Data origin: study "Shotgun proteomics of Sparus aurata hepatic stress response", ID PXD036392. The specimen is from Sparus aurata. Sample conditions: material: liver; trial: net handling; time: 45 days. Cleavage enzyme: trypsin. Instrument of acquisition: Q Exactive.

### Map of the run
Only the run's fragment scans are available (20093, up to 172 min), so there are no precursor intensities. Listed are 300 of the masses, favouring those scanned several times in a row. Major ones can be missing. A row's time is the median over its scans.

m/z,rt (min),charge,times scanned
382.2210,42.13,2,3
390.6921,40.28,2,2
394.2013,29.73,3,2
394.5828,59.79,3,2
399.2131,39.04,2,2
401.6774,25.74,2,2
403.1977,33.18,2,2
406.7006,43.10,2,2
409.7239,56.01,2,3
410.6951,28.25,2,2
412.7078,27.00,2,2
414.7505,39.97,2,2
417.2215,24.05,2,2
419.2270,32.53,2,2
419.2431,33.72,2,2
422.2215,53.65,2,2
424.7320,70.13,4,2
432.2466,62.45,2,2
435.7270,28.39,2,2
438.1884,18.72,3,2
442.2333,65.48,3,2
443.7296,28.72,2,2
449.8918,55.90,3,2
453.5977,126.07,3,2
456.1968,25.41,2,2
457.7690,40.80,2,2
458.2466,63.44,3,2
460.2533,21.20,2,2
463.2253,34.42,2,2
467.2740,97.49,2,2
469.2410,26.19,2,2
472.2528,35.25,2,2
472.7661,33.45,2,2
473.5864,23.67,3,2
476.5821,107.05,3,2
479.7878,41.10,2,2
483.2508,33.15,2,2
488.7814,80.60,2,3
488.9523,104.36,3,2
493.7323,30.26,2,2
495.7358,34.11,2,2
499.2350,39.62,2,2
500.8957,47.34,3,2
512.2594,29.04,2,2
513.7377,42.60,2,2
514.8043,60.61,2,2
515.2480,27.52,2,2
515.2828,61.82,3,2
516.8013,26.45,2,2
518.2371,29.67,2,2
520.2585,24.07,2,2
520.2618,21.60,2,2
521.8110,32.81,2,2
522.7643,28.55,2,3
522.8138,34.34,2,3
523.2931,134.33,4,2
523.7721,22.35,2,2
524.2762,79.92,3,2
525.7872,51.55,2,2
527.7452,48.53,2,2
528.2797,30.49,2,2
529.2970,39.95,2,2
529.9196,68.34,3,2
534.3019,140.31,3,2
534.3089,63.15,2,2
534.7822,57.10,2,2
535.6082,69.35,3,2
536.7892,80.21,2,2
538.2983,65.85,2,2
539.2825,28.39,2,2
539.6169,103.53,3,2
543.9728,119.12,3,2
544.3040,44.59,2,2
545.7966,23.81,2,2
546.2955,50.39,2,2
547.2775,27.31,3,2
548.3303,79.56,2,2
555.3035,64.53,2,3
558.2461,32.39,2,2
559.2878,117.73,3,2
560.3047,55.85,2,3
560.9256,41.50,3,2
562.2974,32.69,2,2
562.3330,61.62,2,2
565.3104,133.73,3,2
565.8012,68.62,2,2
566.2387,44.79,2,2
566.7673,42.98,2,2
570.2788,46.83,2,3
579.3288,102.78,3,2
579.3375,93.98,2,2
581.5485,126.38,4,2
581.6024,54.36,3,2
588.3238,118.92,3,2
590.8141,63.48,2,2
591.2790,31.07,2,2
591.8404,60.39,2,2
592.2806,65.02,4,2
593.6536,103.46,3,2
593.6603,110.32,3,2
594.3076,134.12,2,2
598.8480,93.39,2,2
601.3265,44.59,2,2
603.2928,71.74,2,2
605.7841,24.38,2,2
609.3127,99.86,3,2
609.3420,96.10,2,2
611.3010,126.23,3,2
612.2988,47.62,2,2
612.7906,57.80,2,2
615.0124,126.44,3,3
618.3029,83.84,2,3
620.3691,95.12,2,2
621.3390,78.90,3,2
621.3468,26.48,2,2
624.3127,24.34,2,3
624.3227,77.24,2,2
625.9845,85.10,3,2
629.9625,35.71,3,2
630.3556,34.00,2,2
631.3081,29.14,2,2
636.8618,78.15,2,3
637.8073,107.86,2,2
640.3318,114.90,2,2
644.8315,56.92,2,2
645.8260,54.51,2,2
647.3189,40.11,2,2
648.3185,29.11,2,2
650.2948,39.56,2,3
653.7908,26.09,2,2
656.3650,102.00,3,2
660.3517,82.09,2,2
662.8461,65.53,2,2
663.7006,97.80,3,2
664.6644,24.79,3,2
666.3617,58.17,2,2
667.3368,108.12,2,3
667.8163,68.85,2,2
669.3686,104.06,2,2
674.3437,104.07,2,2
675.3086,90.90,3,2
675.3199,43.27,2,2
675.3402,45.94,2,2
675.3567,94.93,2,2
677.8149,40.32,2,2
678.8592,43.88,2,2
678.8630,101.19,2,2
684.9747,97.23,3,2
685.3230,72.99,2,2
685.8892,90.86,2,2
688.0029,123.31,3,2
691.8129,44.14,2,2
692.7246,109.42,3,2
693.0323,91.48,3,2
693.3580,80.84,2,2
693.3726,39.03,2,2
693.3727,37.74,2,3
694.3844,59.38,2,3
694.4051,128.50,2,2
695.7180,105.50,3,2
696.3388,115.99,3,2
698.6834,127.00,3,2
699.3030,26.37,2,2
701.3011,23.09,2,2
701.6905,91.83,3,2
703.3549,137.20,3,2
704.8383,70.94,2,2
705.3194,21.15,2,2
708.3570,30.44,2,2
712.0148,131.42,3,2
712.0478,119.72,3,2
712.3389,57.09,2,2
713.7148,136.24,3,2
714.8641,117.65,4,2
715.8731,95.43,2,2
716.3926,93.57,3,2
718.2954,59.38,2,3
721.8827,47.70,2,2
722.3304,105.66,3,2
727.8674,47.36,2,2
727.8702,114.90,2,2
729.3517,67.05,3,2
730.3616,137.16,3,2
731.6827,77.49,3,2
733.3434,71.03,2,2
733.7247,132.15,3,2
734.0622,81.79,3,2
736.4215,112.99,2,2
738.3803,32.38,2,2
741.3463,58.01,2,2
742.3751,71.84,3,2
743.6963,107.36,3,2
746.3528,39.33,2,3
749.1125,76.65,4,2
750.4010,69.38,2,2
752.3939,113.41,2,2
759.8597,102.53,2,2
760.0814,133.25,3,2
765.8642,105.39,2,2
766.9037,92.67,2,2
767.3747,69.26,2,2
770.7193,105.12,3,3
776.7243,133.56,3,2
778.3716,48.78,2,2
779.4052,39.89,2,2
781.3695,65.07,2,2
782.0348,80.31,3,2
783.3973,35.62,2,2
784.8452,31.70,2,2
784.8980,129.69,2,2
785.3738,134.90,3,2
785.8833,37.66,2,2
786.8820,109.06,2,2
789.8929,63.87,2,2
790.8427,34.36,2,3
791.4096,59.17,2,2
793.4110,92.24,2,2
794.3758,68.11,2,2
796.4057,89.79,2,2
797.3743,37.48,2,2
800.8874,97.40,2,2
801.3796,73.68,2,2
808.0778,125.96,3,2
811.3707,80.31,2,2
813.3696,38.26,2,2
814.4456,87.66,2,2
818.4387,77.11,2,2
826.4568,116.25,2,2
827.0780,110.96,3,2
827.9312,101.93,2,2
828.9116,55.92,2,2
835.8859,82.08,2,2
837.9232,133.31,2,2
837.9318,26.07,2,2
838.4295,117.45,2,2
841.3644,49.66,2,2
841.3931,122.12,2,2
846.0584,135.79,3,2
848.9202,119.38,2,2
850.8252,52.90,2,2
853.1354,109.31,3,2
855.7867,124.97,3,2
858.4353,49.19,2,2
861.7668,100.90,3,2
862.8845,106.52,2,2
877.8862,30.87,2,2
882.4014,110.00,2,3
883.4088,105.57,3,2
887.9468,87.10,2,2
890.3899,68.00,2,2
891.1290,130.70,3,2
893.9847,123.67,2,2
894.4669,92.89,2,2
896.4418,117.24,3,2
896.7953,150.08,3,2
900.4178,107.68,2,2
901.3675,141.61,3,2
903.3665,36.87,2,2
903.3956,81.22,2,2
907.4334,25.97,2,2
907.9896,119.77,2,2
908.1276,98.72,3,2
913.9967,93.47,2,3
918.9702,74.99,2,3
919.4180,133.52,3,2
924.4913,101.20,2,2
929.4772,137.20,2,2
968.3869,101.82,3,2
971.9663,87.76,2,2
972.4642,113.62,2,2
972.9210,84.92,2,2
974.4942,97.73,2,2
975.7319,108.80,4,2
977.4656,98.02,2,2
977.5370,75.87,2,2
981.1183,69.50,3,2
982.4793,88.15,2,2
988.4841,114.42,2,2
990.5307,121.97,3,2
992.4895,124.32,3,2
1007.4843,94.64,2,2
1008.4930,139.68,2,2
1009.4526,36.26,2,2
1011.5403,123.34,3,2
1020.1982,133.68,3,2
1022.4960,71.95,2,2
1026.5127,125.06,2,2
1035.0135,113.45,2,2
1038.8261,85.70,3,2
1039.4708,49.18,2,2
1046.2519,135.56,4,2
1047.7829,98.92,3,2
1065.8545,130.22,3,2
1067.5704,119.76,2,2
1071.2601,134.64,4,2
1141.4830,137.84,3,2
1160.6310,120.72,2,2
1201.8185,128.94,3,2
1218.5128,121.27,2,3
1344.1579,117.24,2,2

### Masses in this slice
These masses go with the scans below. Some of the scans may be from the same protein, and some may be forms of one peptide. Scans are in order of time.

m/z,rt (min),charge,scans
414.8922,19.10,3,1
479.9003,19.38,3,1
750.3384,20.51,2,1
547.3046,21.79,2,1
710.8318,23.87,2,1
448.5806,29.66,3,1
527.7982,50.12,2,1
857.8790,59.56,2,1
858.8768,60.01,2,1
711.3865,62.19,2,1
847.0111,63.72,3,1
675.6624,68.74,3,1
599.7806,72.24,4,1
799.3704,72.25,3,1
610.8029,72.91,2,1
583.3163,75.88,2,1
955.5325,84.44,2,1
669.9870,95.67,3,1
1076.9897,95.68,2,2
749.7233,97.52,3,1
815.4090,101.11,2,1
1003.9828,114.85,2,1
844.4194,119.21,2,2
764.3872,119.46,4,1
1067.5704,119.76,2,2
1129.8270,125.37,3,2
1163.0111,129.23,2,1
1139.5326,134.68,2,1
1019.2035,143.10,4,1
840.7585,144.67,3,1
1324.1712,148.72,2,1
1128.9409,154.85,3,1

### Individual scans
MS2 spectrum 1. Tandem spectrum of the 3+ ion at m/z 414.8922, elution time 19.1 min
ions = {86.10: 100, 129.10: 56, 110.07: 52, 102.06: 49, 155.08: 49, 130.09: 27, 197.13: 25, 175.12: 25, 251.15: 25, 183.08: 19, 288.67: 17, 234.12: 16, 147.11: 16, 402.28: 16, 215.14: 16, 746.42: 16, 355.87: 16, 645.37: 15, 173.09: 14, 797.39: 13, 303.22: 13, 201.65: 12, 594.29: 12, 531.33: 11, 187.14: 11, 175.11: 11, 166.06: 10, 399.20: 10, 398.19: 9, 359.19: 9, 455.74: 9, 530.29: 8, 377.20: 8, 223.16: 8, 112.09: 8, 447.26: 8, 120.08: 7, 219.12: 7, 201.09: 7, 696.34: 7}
Identified fragments: 86.10 -> imm L/I | 102.06 -> imm E | 110.07 -> imm H | 112.09 -> imm R-NH3 | 175.12 -> y1 | 201.65 -> y3++ | 223.16 -> a2 | 251.15 -> b2 | 303.22 -> y2 | 377.20 -> y9+++ | 398.19 -> b3 | 402.28 -> y3 | 531.33 -> y4 | 645.37 -> y5 | 746.42 -> y6
Best candidate: LHM[Oxidation]VTNEVKR, 0.99
From: ATP synthase subunit b (ATP5PB, A0A671TKW0)

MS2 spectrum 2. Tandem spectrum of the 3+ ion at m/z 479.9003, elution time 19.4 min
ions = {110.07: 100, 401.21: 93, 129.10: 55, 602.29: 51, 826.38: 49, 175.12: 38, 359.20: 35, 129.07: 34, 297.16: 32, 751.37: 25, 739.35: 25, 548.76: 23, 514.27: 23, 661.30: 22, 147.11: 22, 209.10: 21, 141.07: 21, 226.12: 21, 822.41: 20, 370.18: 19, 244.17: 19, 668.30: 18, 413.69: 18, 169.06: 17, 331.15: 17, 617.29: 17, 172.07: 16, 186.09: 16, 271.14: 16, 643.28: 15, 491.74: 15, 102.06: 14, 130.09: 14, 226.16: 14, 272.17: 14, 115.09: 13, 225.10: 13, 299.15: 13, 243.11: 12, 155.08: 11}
Identified fragments: 110.07 -> imm H | 129.07 -> internal-GA | 169.06 -> b2-NH3 | 172.07 -> internal-NG | 175.12 -> y1 | 186.09 -> b2 | 225.10 -> b3-H2O | 243.11 -> b3 | 271.14 -> internal-NGV | 272.17 -> y2 | 359.20 -> y3 | 370.18 -> y7++ | 413.69 -> y8++ | 491.74 -> y10++ | 548.76 -> y11++ | 602.29 -> y6 | 739.35 -> y7 | 826.38 -> y8
Best candidate: ANGVNGVSHGADSPR, 0.99
From: Translocating chain-associated membrane protein (TRAM1L1, A0A671Y989)

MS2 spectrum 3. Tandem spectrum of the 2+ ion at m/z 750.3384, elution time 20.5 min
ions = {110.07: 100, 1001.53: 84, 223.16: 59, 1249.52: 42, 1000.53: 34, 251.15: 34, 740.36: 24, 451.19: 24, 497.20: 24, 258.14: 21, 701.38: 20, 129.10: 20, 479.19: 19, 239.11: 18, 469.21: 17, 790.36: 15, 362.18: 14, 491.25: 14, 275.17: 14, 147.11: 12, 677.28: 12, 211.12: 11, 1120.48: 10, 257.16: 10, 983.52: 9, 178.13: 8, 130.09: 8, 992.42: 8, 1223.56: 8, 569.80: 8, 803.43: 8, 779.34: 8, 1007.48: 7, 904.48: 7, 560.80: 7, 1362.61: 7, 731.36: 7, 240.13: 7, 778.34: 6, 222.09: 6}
Identified fragments: 110.07 -> imm H | 223.16 -> a2 | 251.15 -> b2 | 362.18 -> b3-H2O | 677.28 -> y8 | 790.36 -> y9 | 992.42 -> y11 | 1120.48 -> y12 | 1249.52 -> y13 | 1362.61 -> y14
Best candidate: HIEQSDLGC[Carbamidomethyl]GGGGGR, 0.90
From: Complement component 5 (c5, A0A671TKG8)
Likely co-fragmented peptide: EETHPTTPISEQK, 2+, precursor 748.86. Ions: 147.11 -> y1 | 275.17 -> y2 | 491.25 -> y4 | 497.20 -> b4 | 701.38 -> y6 | 1000.53 -> y9

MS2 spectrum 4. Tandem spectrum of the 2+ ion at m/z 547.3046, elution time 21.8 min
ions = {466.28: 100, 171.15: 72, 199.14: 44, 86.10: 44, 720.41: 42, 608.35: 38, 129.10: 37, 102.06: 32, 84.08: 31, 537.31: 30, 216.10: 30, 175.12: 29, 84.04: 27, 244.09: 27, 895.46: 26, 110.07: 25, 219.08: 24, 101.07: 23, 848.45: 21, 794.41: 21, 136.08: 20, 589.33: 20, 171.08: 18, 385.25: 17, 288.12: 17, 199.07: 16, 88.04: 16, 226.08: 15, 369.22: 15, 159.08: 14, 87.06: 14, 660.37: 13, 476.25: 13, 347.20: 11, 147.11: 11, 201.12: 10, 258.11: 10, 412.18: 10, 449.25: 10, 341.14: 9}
Identified fragments: 84.04 -> imm E-H2O | 102.06 -> imm E | 171.15 -> a2 | 175.12 -> y1 | 199.14 -> b2 | 258.11 -> internal-GEA | 288.12 -> internal-TGE | 369.22 -> y3 | 449.25 -> y4-NH3 | 466.28 -> y4 | 537.31 -> y5 | 608.35 -> y6 | 794.41 -> y8 | 895.46 -> y9
Best candidate: VVTGEAAPPPR, 0.99
From: Mannosyl-oligosaccharide glucosidase (MOGS, A0A671X0W4)
Likely co-fragmented peptide: NESTAIETAR, 2+, precursor 546.27. Ions: 244.09 -> b2 | 347.20 -> y3 | 476.25 -> y4 | 589.33 -> y5 | 660.37 -> y6 | 848.45 -> y8

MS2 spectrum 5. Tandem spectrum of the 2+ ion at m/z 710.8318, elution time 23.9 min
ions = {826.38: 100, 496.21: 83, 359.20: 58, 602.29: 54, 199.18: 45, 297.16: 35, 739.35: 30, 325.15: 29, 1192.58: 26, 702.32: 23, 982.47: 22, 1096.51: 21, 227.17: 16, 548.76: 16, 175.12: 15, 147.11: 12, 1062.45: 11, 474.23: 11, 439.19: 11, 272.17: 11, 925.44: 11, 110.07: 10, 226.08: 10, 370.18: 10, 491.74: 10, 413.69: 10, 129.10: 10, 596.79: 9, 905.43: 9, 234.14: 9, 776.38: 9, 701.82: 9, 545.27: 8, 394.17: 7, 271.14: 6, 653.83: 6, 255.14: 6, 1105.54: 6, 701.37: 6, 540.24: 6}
Compared with scan 2, this peptide measures about 17.03 Da lighter. The peaks in common include that scan's y3, y6, y7, y7++, y8, y8++, y10++ and y11++. Moved by the same mass: scan 2's b3 to 226.08.
Identified fragments: 110.07 -> imm H | 175.12 -> y1 | 226.08 -> b3 | 255.14 -> y2-NH3 | 271.14 -> internal-GVN | 272.17 -> y2 | 297.16 -> a4 | 325.15 -> b4 | 359.20 -> y3 | 370.18 -> y7++ | 413.69 -> y8++ | 439.19 -> b5 | 474.23 -> y4 | 491.74 -> y10++ | 496.21 -> b6 | 540.24 -> y11-NH3++ | 545.27 -> y5 | 548.76 -> y11++ | 602.29 -> y6 | 701.82 -> prec-H2O++ | 702.32 -> prec-NH3++ | 739.35 -> y7 | 826.38 -> y8 | 925.44 -> y9 | 982.47 -> y10 | 1062.45 -> b12 | 1096.51 -> y11
Best candidate: AN[Ammonia-loss]GVNGVSHGADSPR, 0.70
From: Translocating chain-associated membrane protein (TRAM1L1, A0A671Y989), if the peptide is right

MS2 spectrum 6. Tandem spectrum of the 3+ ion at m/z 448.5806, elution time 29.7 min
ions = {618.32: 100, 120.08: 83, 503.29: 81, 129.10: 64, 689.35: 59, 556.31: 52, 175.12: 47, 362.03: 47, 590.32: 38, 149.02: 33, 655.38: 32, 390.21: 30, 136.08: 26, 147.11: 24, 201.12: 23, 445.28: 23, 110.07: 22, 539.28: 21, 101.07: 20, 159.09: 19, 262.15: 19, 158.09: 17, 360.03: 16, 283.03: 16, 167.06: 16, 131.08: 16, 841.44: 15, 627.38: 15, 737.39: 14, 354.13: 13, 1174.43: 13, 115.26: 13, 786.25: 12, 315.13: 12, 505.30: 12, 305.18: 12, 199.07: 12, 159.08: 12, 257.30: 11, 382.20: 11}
Identified fragments: 101.07 -> imm Q | 158.09 -> y1-NH3 | 175.12 -> y1 | 262.15 -> y2 | 315.13 -> internal-EGQ | 390.21 -> y3 | 503.29 -> y4 | 539.28 -> b5-NH3 | 556.31 -> b5 | 618.32 -> y5 | 627.38 -> a6 | 655.38 -> b6 | 689.35 -> y6 | 841.44 -> b8
Best candidate: KLEGQVADLQSR, 0.99
From: Myosin, heavy chain 11a, smooth muscle (MYH11, A0A671WGG3)

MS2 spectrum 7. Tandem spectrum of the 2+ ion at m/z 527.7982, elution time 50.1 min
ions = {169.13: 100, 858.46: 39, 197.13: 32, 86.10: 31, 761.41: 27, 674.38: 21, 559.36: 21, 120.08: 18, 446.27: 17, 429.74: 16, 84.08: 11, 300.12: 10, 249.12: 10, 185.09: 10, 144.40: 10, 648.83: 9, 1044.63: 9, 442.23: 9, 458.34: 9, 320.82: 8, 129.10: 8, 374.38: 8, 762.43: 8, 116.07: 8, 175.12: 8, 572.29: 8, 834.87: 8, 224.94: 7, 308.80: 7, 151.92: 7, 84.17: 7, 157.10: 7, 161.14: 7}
Identified fragments: 86.10 -> imm L/I | 157.10 -> internal-PS-CO | 169.13 -> a2 | 175.12 -> y1 | 185.09 -> internal-PS | 197.13 -> b2 | 300.12 -> internal-PSD | 429.74 -> y8++ | 446.27 -> y4 | 559.36 -> y5 | 674.38 -> y6 | 761.41 -> y7 | 858.46 -> y8
Best candidate: PVPSDIAISR, 0.99
From: C-1-tetrahydrofolate synthase, cytoplasmic (MTHFD1, A0A671XDP2)

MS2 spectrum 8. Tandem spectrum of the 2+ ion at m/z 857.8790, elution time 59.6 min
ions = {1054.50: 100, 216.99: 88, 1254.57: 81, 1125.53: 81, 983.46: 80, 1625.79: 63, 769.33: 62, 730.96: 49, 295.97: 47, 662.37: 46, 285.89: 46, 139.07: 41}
Identified fragments: 769.33 -> y6 | 983.46 -> y8 | 1054.50 -> y9 | 1125.53 -> y10 | 1254.57 -> y11
Best candidate: GQGM[Oxidation]AEAATIC[Carbamidomethyl]NSNFK, 0.90
From: Fumarylacetoacetase (FAH, A0A671THB9)

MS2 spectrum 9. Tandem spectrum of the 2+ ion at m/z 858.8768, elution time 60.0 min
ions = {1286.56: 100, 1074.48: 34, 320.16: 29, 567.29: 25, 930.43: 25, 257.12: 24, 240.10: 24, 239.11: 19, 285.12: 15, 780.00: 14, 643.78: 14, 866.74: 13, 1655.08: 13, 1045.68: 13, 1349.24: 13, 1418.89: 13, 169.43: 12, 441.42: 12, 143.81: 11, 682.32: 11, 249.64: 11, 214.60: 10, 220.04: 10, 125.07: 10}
Identified fragments: 257.12 -> internal-QQ | 285.12 -> b3-H2O | 567.29 -> y5 | 643.78 -> y12++ | 682.32 -> y6 | 930.43 -> y8 | 1074.48 -> y10 | 1286.56 -> y12
Best candidate: SSQQPDGSFTDASSFR, 0.90
From: Complement component 5 (c5, A0A671TKG8)

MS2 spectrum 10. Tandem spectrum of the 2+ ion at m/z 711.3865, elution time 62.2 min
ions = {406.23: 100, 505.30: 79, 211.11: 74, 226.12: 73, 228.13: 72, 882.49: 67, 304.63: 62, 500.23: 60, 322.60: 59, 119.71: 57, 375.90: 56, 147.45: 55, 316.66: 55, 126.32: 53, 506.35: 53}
Identified fragments: 211.11 -> b2-NH3 | 226.12 -> internal-PQ | 228.13 -> b2 | 406.23 -> y4 | 505.30 -> y5 | 882.49 -> y8
Best candidate: LNSPQYTLVTTGK, 0.90
From: Apolipoprotein B (APOB, A0A671VIR8)

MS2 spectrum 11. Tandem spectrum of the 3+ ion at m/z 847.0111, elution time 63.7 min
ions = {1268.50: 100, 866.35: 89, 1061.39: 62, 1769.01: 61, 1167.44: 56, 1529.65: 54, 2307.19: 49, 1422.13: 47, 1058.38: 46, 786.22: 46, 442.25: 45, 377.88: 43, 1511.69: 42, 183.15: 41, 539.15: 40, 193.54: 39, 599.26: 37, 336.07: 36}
Identified fragments: 599.26 -> b5 | 866.35 -> y6 | 1061.39 -> b9 | 1167.44 -> y9 | 1268.50 -> y10
Best candidate: C[Carbamidomethyl]LSTHAC[Carbamidomethyl]AC[Carbamidomethyl]PLTDADC[Carbamidomethyl]IEC[Carbamidomethyl]ER, 0.90
From: Zinc finger protein 330 (ZNF330, A0A671V5H1)

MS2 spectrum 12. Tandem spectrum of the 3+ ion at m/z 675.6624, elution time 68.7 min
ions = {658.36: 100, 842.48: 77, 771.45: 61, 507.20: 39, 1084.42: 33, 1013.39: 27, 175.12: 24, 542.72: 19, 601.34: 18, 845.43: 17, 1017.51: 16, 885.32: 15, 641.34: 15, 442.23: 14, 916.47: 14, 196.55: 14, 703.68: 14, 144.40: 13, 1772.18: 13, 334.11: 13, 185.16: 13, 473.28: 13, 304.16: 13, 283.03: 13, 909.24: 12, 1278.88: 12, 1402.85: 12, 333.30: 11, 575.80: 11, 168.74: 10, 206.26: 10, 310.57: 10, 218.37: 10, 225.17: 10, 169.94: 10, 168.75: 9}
Identified fragments: 175.12 -> y1 | 473.28 -> y4 | 507.20 -> b10++ | 542.72 -> b11++ | 601.34 -> y5 | 641.34 -> y6-NH3 | 658.36 -> y6 | 771.45 -> y7 | 842.48 -> y8 | 885.32 -> b8 | 1013.39 -> b10 | 1084.42 -> b11
Best candidate: C[Carbamidomethyl]SHWAEGGAGAVALGQAVQR, 0.90
From: C-1-tetrahydrofolate synthase, cytoplasmic (MTHFD1, A0A671XDP2)

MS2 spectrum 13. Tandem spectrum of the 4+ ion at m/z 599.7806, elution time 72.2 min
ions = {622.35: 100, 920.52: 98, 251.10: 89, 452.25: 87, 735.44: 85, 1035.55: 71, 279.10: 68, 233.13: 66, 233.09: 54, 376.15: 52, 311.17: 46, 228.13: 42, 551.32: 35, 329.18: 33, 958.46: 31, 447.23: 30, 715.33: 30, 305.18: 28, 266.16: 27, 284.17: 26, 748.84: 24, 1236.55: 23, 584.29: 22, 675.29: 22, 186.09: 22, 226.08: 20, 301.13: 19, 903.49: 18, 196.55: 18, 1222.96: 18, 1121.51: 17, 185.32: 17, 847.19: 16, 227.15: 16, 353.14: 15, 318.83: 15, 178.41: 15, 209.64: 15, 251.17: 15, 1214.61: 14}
Identified fragments: 228.13 -> b2 | 266.16 -> y2-H2O | 284.17 -> y2 | 311.17 -> b3-H2O | 329.18 -> b3 | 376.15 -> internal-PYD | 447.23 -> y3 | 584.29 -> y4 | 715.33 -> y5 | 748.84 -> y12++ | 958.46 -> y8 | 1121.51 -> y9 | 1236.55 -> y10
Best candidate: INTLNQDTPYDYGSVMHYHK, 0.99
From: Metalloendopeptidase (LOC115586110, A0A671XG76)
Likely co-fragmented peptide: YDGQIAVFGTK, 2+, precursor 599.81. Ions: 279.10 -> b2 | 305.18 -> y3 | 452.25 -> y4 | 551.32 -> y5 | 622.35 -> y6 | 735.44 -> y7 | 920.52 -> y9 | 1035.55 -> y10

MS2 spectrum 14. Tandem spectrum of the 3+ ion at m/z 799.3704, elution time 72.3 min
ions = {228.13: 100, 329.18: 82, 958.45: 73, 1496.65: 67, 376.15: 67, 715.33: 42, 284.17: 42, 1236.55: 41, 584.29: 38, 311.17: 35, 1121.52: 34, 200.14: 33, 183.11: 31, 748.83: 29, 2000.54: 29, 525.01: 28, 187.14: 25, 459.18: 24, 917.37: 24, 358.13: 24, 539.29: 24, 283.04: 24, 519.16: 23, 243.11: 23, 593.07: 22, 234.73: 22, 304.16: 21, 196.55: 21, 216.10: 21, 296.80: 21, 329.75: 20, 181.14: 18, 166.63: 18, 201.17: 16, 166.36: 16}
Same neutral mass as scan 13, at another charge and at about the same time. Shared peaks include scan 13's b3, y2, y4, y5, y8, y9, y10 and y12++.
Identified fragments: 200.14 -> a2 | 216.10 -> internal-NT | 228.13 -> b2 | 243.11 -> internal-NQ | 284.17 -> y2 | 311.17 -> b3-H2O | 329.18 -> b3 | 358.13 -> internal-NQD | 376.15 -> internal-PYD | 459.18 -> internal-NQDT | 584.29 -> y4 | 715.33 -> y5 | 748.83 -> y12++ | 958.45 -> y8 | 1121.52 -> y9 | 1236.55 -> y10 | 1496.65 -> y12
Best candidate: INTLNQDTPYDYGSVMHYHK, 0.90
From: Metalloendopeptidase (LOC115586110, A0A671XG76)

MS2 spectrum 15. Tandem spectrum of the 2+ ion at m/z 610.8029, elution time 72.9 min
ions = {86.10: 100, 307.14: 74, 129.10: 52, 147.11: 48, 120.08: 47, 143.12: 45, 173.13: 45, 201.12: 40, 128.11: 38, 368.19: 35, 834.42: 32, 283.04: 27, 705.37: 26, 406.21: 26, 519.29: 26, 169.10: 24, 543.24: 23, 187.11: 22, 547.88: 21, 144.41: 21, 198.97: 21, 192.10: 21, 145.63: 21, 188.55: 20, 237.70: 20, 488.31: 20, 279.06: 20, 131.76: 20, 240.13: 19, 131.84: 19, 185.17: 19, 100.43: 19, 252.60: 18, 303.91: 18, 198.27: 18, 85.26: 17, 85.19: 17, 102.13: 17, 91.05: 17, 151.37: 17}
Identified fragments: 86.10 -> imm L/I | 129.10 -> y1-H2O | 147.11 -> y1 | 173.13 -> a2 | 201.12 -> b2 | 240.13 -> b3-H2O | 307.14 -> y2 | 406.21 -> y3 | 519.29 -> y4 | 705.37 -> y5 | 834.42 -> y6
Best candidate: VTGEEWLVC[Carbamidomethyl]K, 0.99
From: Major vault protein (MVP, A0A671WGR6)

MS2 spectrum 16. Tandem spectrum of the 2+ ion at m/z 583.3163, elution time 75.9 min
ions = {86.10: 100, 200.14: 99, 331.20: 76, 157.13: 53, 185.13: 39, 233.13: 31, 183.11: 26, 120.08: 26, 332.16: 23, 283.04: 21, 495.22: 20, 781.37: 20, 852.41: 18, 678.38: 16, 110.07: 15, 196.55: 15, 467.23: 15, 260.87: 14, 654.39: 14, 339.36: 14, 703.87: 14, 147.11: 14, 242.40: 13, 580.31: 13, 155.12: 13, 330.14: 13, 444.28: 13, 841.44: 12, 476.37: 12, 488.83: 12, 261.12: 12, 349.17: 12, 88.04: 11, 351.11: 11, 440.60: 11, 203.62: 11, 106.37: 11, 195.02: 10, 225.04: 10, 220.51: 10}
Identified fragments: 86.10 -> imm L/I | 147.11 -> y1 | 200.14 -> a2 | 331.20 -> y3 | 332.16 -> internal-PYA | 444.28 -> y4 | 495.22 -> internal-PYAY | 678.38 -> y6 | 841.44 -> y7
Best candidate: NLPYAYIPSK, 0.99
From: H/ACA ribonucleoprotein complex subunit 2 (NHP2, A0A671TMP1)

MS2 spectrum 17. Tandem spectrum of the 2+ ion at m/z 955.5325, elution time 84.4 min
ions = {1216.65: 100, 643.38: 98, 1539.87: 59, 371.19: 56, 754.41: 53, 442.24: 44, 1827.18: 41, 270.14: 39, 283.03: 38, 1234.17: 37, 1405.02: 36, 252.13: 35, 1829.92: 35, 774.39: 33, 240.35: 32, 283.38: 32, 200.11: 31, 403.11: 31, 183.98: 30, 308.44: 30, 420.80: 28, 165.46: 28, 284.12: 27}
Identified fragments: 252.13 -> b3-H2O | 270.14 -> b3 | 371.19 -> b4 | 643.38 -> y6 | 754.41 -> y7-NH3 | 1216.65 -> y12 | 1539.87 -> y15
Best candidate: TPATPLLTSSAVQPATLNK, 0.60
From: Alkylglycerone-phosphate synthase (AGPS, A0A671YFC0), if the peptide is right

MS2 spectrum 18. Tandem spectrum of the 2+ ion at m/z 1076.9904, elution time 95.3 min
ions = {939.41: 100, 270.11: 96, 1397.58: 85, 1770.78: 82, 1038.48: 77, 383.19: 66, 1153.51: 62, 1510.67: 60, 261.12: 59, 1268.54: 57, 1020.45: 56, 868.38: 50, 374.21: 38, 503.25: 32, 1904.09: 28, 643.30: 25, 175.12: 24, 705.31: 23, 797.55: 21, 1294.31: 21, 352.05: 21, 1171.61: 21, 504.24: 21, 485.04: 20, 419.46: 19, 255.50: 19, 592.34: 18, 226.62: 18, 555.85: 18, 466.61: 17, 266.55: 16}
Identified fragments: 175.12 -> y1 | 261.12 -> internal-PY | 270.11 -> internal-PGD | 374.21 -> internal-PYL | 383.19 -> b4 | 503.25 -> internal-PYLE | 504.24 -> y4 | 643.30 -> b6 | 705.31 -> y6 | 868.38 -> y7 | 939.41 -> y8 | 1020.45 -> y18++ | 1038.48 -> y9 | 1153.51 -> y10 | 1268.54 -> y11 | 1397.58 -> y12 | 1510.67 -> y13 | 1770.78 -> y15
Best candidate: LPGDPYLEDDVAYNSEAER, 0.99
From: Metalloendopeptidase (LOC115586110, A0A671XG76)

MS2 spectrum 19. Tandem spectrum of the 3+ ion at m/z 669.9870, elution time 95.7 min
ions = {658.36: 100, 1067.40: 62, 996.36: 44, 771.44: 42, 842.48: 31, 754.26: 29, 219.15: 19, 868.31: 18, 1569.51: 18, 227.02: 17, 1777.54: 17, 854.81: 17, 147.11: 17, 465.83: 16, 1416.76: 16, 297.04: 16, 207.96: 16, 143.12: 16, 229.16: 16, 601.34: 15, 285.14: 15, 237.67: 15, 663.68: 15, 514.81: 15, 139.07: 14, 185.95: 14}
Identified fragments: 601.34 -> y5 | 658.36 -> y6 | 754.26 -> b6 | 771.44 -> y7 | 842.48 -> y8 | 868.31 -> b8 | 996.36 -> b10 | 1067.40 -> b11
Best candidate: C[Pyro-carbamidomethyl]SHWAEGGAGAVALGQAVQR, 0.35
From: C-1-tetrahydrofolate synthase, cytoplasmic (MTHFD1, A0A671XDP2), if the peptide is right

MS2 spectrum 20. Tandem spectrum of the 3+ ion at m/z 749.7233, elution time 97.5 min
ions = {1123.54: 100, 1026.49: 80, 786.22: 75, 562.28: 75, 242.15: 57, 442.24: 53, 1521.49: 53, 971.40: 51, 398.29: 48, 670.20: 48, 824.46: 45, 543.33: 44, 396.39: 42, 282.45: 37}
Identified fragments: 242.15 -> b3 | 562.28 -> y11++ | 1026.49 -> y10 | 1123.54 -> y11
Best candidate: GALATGGMAAPLLPPGALSDSHSR, 0.60
From: malate synthase (ugl, A0A671VCU3), if the peptide is right

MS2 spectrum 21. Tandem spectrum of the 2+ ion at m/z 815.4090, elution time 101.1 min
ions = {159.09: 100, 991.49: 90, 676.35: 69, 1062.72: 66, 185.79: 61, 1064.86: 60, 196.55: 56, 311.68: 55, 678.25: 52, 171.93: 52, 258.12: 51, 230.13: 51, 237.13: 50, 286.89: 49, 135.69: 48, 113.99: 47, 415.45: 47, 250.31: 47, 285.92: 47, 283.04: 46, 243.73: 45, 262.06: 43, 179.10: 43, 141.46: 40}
Identified fragments: 159.09 -> imm W | 230.13 -> a2 | 258.12 -> b2 | 676.35 -> y6 | 991.49 -> y9
Best candidate: WAGGPGLDSITADEIK, 0.60
From: Profilin (LOC115578193, A0A671WUP5), if the peptide is right

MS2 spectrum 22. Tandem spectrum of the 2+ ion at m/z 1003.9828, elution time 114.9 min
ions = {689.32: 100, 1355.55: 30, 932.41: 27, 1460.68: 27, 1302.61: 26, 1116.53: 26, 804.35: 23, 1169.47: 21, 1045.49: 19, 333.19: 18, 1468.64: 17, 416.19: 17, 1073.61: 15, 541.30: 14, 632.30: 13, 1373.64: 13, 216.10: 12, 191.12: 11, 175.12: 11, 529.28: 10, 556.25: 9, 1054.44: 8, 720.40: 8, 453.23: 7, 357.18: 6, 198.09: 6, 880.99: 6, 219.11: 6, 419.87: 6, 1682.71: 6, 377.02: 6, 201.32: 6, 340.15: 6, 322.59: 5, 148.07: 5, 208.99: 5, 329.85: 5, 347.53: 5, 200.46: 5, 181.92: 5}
Identified fragments: 175.12 -> y1 | 191.12 -> a2 | 198.09 -> internal-NT-H2O | 216.10 -> internal-NT | 219.11 -> b2 | 333.19 -> y3 | 357.18 -> internal-LQN[Deamidated] | 416.19 -> b4-H2O | 529.28 -> b5-H2O | 632.30 -> y6 | 689.32 -> y7 | 804.35 -> y8 | 932.41 -> y9 | 1045.49 -> y10 | 1116.53 -> y11 | 1302.61 -> y12 | 1373.64 -> y13 | 1460.68 -> y14
Best candidate: AFNTLSAWALQN[Deamidated]GPSDASR, 0.99
From: STEAP family member 4 (STEAP4, A0A671TTR3)

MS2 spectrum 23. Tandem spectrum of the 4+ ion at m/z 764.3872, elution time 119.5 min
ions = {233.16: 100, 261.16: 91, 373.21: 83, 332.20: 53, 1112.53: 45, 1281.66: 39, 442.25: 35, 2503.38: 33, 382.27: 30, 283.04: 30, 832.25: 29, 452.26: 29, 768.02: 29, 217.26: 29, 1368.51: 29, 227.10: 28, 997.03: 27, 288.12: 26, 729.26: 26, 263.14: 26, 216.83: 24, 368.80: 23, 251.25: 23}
Identified fragments: 227.10 -> internal-PE | 233.16 -> a2 | 261.16 -> b2 | 288.12 -> internal-AES | 332.20 -> b3 | 373.21 -> y3 | 1112.53 -> y21++
Best candidate: IFAVAESLGGYESLAEHPAIMTHASVPEK, 0.60
From: Cystathionine gamma-lyase (CTH, A0A671Z3I2), if the peptide is right

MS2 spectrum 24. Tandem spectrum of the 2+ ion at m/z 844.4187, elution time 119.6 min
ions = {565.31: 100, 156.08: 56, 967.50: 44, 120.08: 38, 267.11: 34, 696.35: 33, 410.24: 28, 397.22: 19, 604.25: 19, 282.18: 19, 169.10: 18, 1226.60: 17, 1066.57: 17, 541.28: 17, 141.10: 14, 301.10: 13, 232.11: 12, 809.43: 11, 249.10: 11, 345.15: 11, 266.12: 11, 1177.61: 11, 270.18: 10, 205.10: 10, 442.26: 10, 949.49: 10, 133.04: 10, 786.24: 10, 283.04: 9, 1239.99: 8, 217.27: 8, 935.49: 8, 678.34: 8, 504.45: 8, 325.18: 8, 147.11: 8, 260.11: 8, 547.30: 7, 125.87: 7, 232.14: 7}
Identified fragments: 120.08 -> imm F | 133.04 -> imm C(cam) | 141.10 -> internal-PA-CO | 156.08 -> y1 | 169.10 -> internal-PA | 205.10 -> internal-GF | 232.11 -> internal-C[Carbamidomethyl]V-CO | 260.11 -> internal-C[Carbamidomethyl]V | 266.12 -> y2-H2O | 267.11 -> y2-NH3 | 282.18 -> internal-PAL | 397.22 -> y3 | 410.24 -> internal-PALQ | 565.31 -> y5 | 604.25 -> b6-H2O | 696.35 -> y6 | 809.43 -> y7 | 949.49 -> y9-H2O | 967.50 -> y9 | 1066.57 -> y10 | 1226.60 -> y11
Best candidate: VGFGTC[Carbamidomethyl]VGTIMPALQH, 0.99
From: Fumarylacetoacetase (FAH, A0A671THB9)

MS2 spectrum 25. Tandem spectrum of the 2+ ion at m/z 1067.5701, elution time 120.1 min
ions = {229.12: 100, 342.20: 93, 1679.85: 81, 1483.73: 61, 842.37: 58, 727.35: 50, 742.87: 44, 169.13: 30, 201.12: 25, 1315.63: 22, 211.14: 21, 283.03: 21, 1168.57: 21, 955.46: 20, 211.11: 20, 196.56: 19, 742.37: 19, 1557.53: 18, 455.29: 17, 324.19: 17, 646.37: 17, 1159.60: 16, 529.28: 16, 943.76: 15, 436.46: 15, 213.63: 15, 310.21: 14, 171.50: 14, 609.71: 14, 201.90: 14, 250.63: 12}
Identified fragments: none
Best candidate: unidentified

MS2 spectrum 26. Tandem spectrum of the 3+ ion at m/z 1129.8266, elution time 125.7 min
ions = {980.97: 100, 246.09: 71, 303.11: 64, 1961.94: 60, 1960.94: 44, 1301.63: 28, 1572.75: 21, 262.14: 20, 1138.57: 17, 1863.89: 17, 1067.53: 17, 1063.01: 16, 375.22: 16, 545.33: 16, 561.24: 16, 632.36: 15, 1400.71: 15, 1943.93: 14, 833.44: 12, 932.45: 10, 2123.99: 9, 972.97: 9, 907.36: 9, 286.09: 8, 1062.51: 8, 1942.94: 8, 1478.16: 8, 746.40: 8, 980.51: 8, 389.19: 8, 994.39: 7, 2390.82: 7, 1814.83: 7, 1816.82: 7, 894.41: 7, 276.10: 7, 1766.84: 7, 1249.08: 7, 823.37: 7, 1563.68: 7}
Identified fragments: 246.09 -> b2 | 262.14 -> y2 | 276.10 -> internal-GMS | 286.09 -> b3-NH3 | 303.11 -> b3 | 375.22 -> y3 | 389.19 -> internal-PPGH | 545.33 -> y5 | 561.24 -> internal-PPGHGD | 632.36 -> y6 | 746.40 -> y7 | 833.44 -> y8 | 932.45 -> y18++ | 980.51 -> y9 | 980.97 -> y19++ | 994.39 -> b19++ | 1062.51 -> y20++ | 1063.01 -> y20++ 13C | 1067.53 -> y10 | 1138.57 -> y11 | 1301.63 -> y12 | 1400.71 -> y13 | 1563.68 -> b30++ | 1572.75 -> y15 | 1766.84 -> y17 | 1863.89 -> y18 | 1942.94 -> y19-H2O | 1943.93 -> y19-NH3 | 1960.94 -> y19 | 1961.94 -> y19 13C | 2123.99 -> y20
Best candidate: NMGMSGENADAWYPPGHGDVYASFSNSGLLDK, 0.99
From: UTP--glucose-1-phosphate uridylyltransferase (UGP2, A0A671WT44)

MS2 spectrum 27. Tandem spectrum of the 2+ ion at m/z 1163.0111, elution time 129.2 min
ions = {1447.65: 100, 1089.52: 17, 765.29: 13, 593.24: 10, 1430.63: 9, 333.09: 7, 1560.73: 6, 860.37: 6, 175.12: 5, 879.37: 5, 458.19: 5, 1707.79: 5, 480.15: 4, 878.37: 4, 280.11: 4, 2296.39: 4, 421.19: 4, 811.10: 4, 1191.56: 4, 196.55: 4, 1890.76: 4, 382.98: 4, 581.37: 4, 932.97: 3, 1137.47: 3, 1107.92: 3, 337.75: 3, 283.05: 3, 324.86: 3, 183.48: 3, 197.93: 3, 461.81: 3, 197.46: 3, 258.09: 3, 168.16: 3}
Identified fragments: 175.12 -> y1 | 258.09 -> internal-PC[Carbamidomethyl] | 333.09 -> internal-GDC[Carbamidomethyl] | 421.19 -> internal-C[Carbamidomethyl]FI | 458.19 -> b5 | 480.15 -> internal-GDC[Carbamidomethyl]F | 765.29 -> b7 | 860.37 -> b8-H2O | 878.37 -> b8 | 1089.52 -> y9 | 1430.63 -> y12-NH3 | 1447.65 -> y12 | 1560.73 -> y13 | 1707.79 -> y14
Best candidate: GDLGDC[Carbamidomethyl]FIPC[Carbamidomethyl]TPNGC[Carbamidomethyl]MELIR, 0.90
From: C-1-tetrahydrofolate synthase, cytoplasmic (MTHFD1, A0A671XDP2)

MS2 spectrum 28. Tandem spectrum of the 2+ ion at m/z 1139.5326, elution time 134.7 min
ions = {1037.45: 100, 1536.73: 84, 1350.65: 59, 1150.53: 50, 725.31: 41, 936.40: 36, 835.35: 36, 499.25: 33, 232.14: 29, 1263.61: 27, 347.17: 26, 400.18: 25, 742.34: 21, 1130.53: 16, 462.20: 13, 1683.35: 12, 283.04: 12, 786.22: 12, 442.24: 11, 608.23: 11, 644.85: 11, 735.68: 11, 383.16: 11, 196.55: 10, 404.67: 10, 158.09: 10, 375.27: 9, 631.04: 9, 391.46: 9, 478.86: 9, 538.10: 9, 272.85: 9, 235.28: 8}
Identified fragments: 158.09 -> y1-NH3 | 232.14 -> y2 | 347.17 -> y3 | 400.18 -> internal-PSTN | 462.20 -> y4 | 499.25 -> internal-PSTNV | 725.31 -> b7-NH3 | 742.34 -> b7 | 835.35 -> y8 | 936.40 -> y9 | 1037.45 -> y10 | 1130.53 -> prec-H2O++ | 1150.53 -> y11 | 1263.61 -> y12 | 1350.65 -> y13 | 1536.73 -> y14
Best candidate: QDPSTNVWSLITTGTTNDDGR, 0.99
From: 5-hydroxyisourate hydrolase (LOC115580264, A0A671UUY3)

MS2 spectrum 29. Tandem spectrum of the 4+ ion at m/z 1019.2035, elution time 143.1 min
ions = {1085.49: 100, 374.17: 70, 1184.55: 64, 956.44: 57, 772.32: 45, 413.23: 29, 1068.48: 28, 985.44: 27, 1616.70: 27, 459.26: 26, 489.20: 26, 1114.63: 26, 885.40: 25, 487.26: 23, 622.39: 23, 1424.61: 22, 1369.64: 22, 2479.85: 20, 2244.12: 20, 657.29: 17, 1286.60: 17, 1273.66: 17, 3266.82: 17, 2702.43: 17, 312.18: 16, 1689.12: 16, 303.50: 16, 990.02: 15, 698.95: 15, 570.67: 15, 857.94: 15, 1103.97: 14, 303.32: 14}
Identified fragments: 312.18 -> y2 | 374.17 -> internal-FPE | 413.23 -> y3 | 487.26 -> internal-PEFI | 489.20 -> b4 | 657.29 -> y5 | 772.32 -> y6 | 885.40 -> y7 | 956.44 -> y8 | 985.44 -> b16++ | 1085.49 -> y9 | 1184.55 -> y10 | 1369.64 -> y12 | 1616.70 -> y14
Best candidate: DFPEFITTYLNQDHTFLC[Carbamidomethyl]SQSC[Carbamidomethyl]GQVEALDEDTHR, 0.90
From: malate synthase (ugl, A0A671VCU3)

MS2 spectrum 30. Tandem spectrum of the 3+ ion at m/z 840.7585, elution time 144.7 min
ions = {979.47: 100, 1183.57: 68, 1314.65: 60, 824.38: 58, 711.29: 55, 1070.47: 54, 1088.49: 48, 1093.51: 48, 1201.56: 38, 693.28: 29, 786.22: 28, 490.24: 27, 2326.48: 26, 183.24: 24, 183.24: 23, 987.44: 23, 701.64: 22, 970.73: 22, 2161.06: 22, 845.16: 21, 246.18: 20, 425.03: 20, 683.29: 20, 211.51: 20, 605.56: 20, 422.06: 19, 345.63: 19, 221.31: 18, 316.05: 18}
Identified fragments: 246.18 -> y2 | 490.24 -> y8++ | 693.28 -> b6-H2O | 711.29 -> b6 | 824.38 -> b7 | 979.47 -> y8 | 987.44 -> b8 | 1070.47 -> b9-H2O | 1088.49 -> b9 | 1093.51 -> y9 | 1183.57 -> b10-H2O | 1201.56 -> b10 | 1314.65 -> b11
Best candidate: DDELTHIYTLILNPDQTYEVK, 0.90
From: Calreticulin (calr3b, A0A671YW03)

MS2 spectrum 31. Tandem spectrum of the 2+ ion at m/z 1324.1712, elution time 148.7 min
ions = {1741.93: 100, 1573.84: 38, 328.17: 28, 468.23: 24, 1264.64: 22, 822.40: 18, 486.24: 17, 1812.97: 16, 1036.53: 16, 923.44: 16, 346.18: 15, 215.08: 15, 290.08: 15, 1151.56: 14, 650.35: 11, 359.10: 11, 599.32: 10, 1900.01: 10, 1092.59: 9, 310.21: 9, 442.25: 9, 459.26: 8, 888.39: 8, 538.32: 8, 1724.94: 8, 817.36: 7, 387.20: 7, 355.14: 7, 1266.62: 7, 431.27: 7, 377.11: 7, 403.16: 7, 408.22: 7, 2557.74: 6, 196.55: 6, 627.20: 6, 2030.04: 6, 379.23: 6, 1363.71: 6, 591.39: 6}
Identified fragments: 215.08 -> b2-H2O | 290.08 -> internal-C[Carbamidomethyl]E | 310.21 -> internal-PLV | 328.17 -> b3-H2O | 346.18 -> b3 | 359.10 -> internal-C[Carbamidomethyl]ES-H2O | 377.11 -> internal-C[Carbamidomethyl]ES | 379.23 -> internal-PAPL | 387.20 -> internal-LLC[Carbamidomethyl] | 403.16 -> internal-LC[Carbamidomethyl]E | 408.22 -> y3 | 431.27 -> a4 | 459.26 -> b4 | 538.32 -> internal-PLVLD | 591.39 -> internal-PAPLVL | 650.35 -> y5 | 817.36 -> b7-H2O | 822.40 -> y7 | 888.39 -> b8-H2O | 923.44 -> y8 | 1036.53 -> y9 | 1151.56 -> y10 | 1264.64 -> y11 | 1266.62 -> b12-H2O | 1363.71 -> y12 | 1573.84 -> y14 | 1741.93 -> y16 | 1812.97 -> y17 | 1900.01 -> y18
Best candidate: MTLLC[Carbamidomethyl]ESAPAPLVLDLTGDLENFK, 0.99
From: Rho GDP-dissociation inhibitor 1 (ARHGDIA, A0A671YPH1)

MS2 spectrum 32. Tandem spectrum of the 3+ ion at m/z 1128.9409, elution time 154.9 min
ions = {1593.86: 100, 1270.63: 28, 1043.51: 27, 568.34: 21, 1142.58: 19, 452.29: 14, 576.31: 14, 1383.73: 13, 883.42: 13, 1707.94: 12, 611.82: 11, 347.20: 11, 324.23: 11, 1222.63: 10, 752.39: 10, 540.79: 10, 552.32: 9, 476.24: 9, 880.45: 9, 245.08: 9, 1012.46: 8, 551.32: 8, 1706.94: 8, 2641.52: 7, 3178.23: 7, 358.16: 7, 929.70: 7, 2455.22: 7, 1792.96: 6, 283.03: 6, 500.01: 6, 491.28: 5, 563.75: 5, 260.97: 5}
Identified fragments: 245.08 -> internal-DE | 324.23 -> internal-LPL | 347.20 -> y3 | 358.16 -> internal-LDE | 452.29 -> internal-PLIQ | 476.24 -> y4 | 551.32 -> b5-NH3 | 568.34 -> b5 | 752.39 -> y6 | 880.45 -> y7 | 1043.51 -> y8 | 1142.58 -> y9 | 1222.63 -> b13 | 1270.63 -> y10 | 1383.73 -> y11 | 1593.86 -> y13 | 1706.94 -> y14 | 1707.94 -> y14 13C
Best candidate: QLVNLPAGSAEAALDEVLPLIQVYQYLETAR, 0.90
From: Complement component 5 (c5, A0A671TKG8)

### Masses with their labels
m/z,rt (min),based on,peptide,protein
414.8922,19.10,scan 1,LHM[Oxidation]VTNEVKR,ATP5PB
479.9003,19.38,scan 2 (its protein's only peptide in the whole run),ANGVNGVSHGADSPR,TRAM1L1 (rests on one peptide)
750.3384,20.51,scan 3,HIEQSDLGC[Carbamidomethyl]GGGGGR,Complement component 5 (A0A671TKG8)
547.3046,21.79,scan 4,VVTGEAAPPPR,MOGS
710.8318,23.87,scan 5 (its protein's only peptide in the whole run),AN[Ammonia-loss]GVNGVSHGADSPR (uncertain),"TRAM1L1, if the peptide is right (rests on one peptide)"
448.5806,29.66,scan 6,KLEGQVADLQSR,MYH11
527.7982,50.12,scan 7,PVPSDIAISR,MTHFD1
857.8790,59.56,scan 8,GQGM[Oxidation]AEAATIC[Carbamidomethyl]NSNFK,FAH
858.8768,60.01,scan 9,SSQQPDGSFTDASSFR,Complement component 5 (A0A671TKG8)
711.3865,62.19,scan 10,LNSPQYTLVTTGK,APOB
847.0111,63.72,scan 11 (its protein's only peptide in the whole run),C[Carbamidomethyl]LSTHAC[Carbamidomethyl]AC[Carbamidomethyl]PLTDADC[Carbamidomethyl]IEC[Carbamidomethyl]ER,ZNF330 (rests on one peptide)
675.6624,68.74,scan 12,C[Carbamidomethyl]SHWAEGGAGAVALGQAVQR,MTHFD1
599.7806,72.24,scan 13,INTLNQDTPYDYGSVMHYHK,Metalloendopeptidase (A0A671XG76)
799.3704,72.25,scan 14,INTLNQDTPYDYGSVMHYHK,Metalloendopeptidase (A0A671XG76)
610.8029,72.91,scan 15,VTGEEWLVC[Carbamidomethyl]K,MVP
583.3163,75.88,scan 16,NLPYAYIPSK,NHP2
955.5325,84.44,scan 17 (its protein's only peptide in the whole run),TPATPLLTSSAVQPATLNK (uncertain),"AGPS, if the peptide is right (rests on one peptide)"
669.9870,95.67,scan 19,C[Pyro-carbamidomethyl]SHWAEGGAGAVALGQAVQR (only a guess),"MTHFD1, if the peptide is right"
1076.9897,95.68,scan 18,LPGDPYLEDDVAYNSEAER,Metalloendopeptidase (A0A671XG76)
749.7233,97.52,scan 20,GALATGGMAAPLLPPGALSDSHSR (uncertain),"ugl, if the peptide is right"
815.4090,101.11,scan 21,WAGGPGLDSITADEIK (uncertain),"Profilin (A0A671WUP5), if the peptide is right"
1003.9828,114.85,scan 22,AFNTLSAWALQN[Deamidated]GPSDASR,STEAP4
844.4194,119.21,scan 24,VGFGTC[Carbamidomethyl]VGTIMPALQH,FAH
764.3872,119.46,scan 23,IFAVAESLGGYESLAEHPAIMTHASVPEK (uncertain),"CTH, if the peptide is right"
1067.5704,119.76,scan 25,no label,-
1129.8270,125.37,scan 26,NMGMSGENADAWYPPGHGDVYASFSNSGLLDK,UGP2
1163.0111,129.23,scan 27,GDLGDC[Carbamidomethyl]FIPC[Carbamidomethyl]TPNGC[Carbamidomethyl]MELIR,MTHFD1
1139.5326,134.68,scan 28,QDPSTNVWSLITTGTTNDDGR,5-hydroxyisourate hydrolase (A0A671UUY3)
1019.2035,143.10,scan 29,DFPEFITTYLNQDHTFLC[Carbamidomethyl]SQSC[Carbamidomethyl]GQVEALDEDTHR,ugl
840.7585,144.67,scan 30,DDELTHIYTLILNPDQTYEVK,calr3b
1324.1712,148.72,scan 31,MTLLC[Carbamidomethyl]ESAPAPLVLDLTGDLENFK,ARHGDIA
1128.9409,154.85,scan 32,QLVNLPAGSAEAALDEVLPLIQVYQYLETAR,Complement component 5 (A0A671TKG8)

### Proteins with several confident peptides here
- Scans 3, 9 and 32: 3 peptides of Complement component 5 (c5, A0A671TKG8). These scans cover residues 629-643, 1004-1034 and 1120-1135 of its 1691 residues.
- Scans 7, 12 and 27: 3 peptides of C-1-tetrahydrofolate synthase, cytoplasmic (MTHFD1, A0A671XDP2). These scans cover residues 137-156, 314-323 and 784-803 of its 934 residues. Scan 19 may belong here too.
- Scans 8 and 24: 2 peptides of Fumarylacetoacetase (FAH, A0A671THB9). These scans cover residues 305-320 and 403-418 of its 418 residues.
- Scans 13, 14 and 18: 2 peptides of Metalloendopeptidase (LOC115586110, A0A671XG76). These scans cover residues 40-58 and 196-215 of its 256 residues.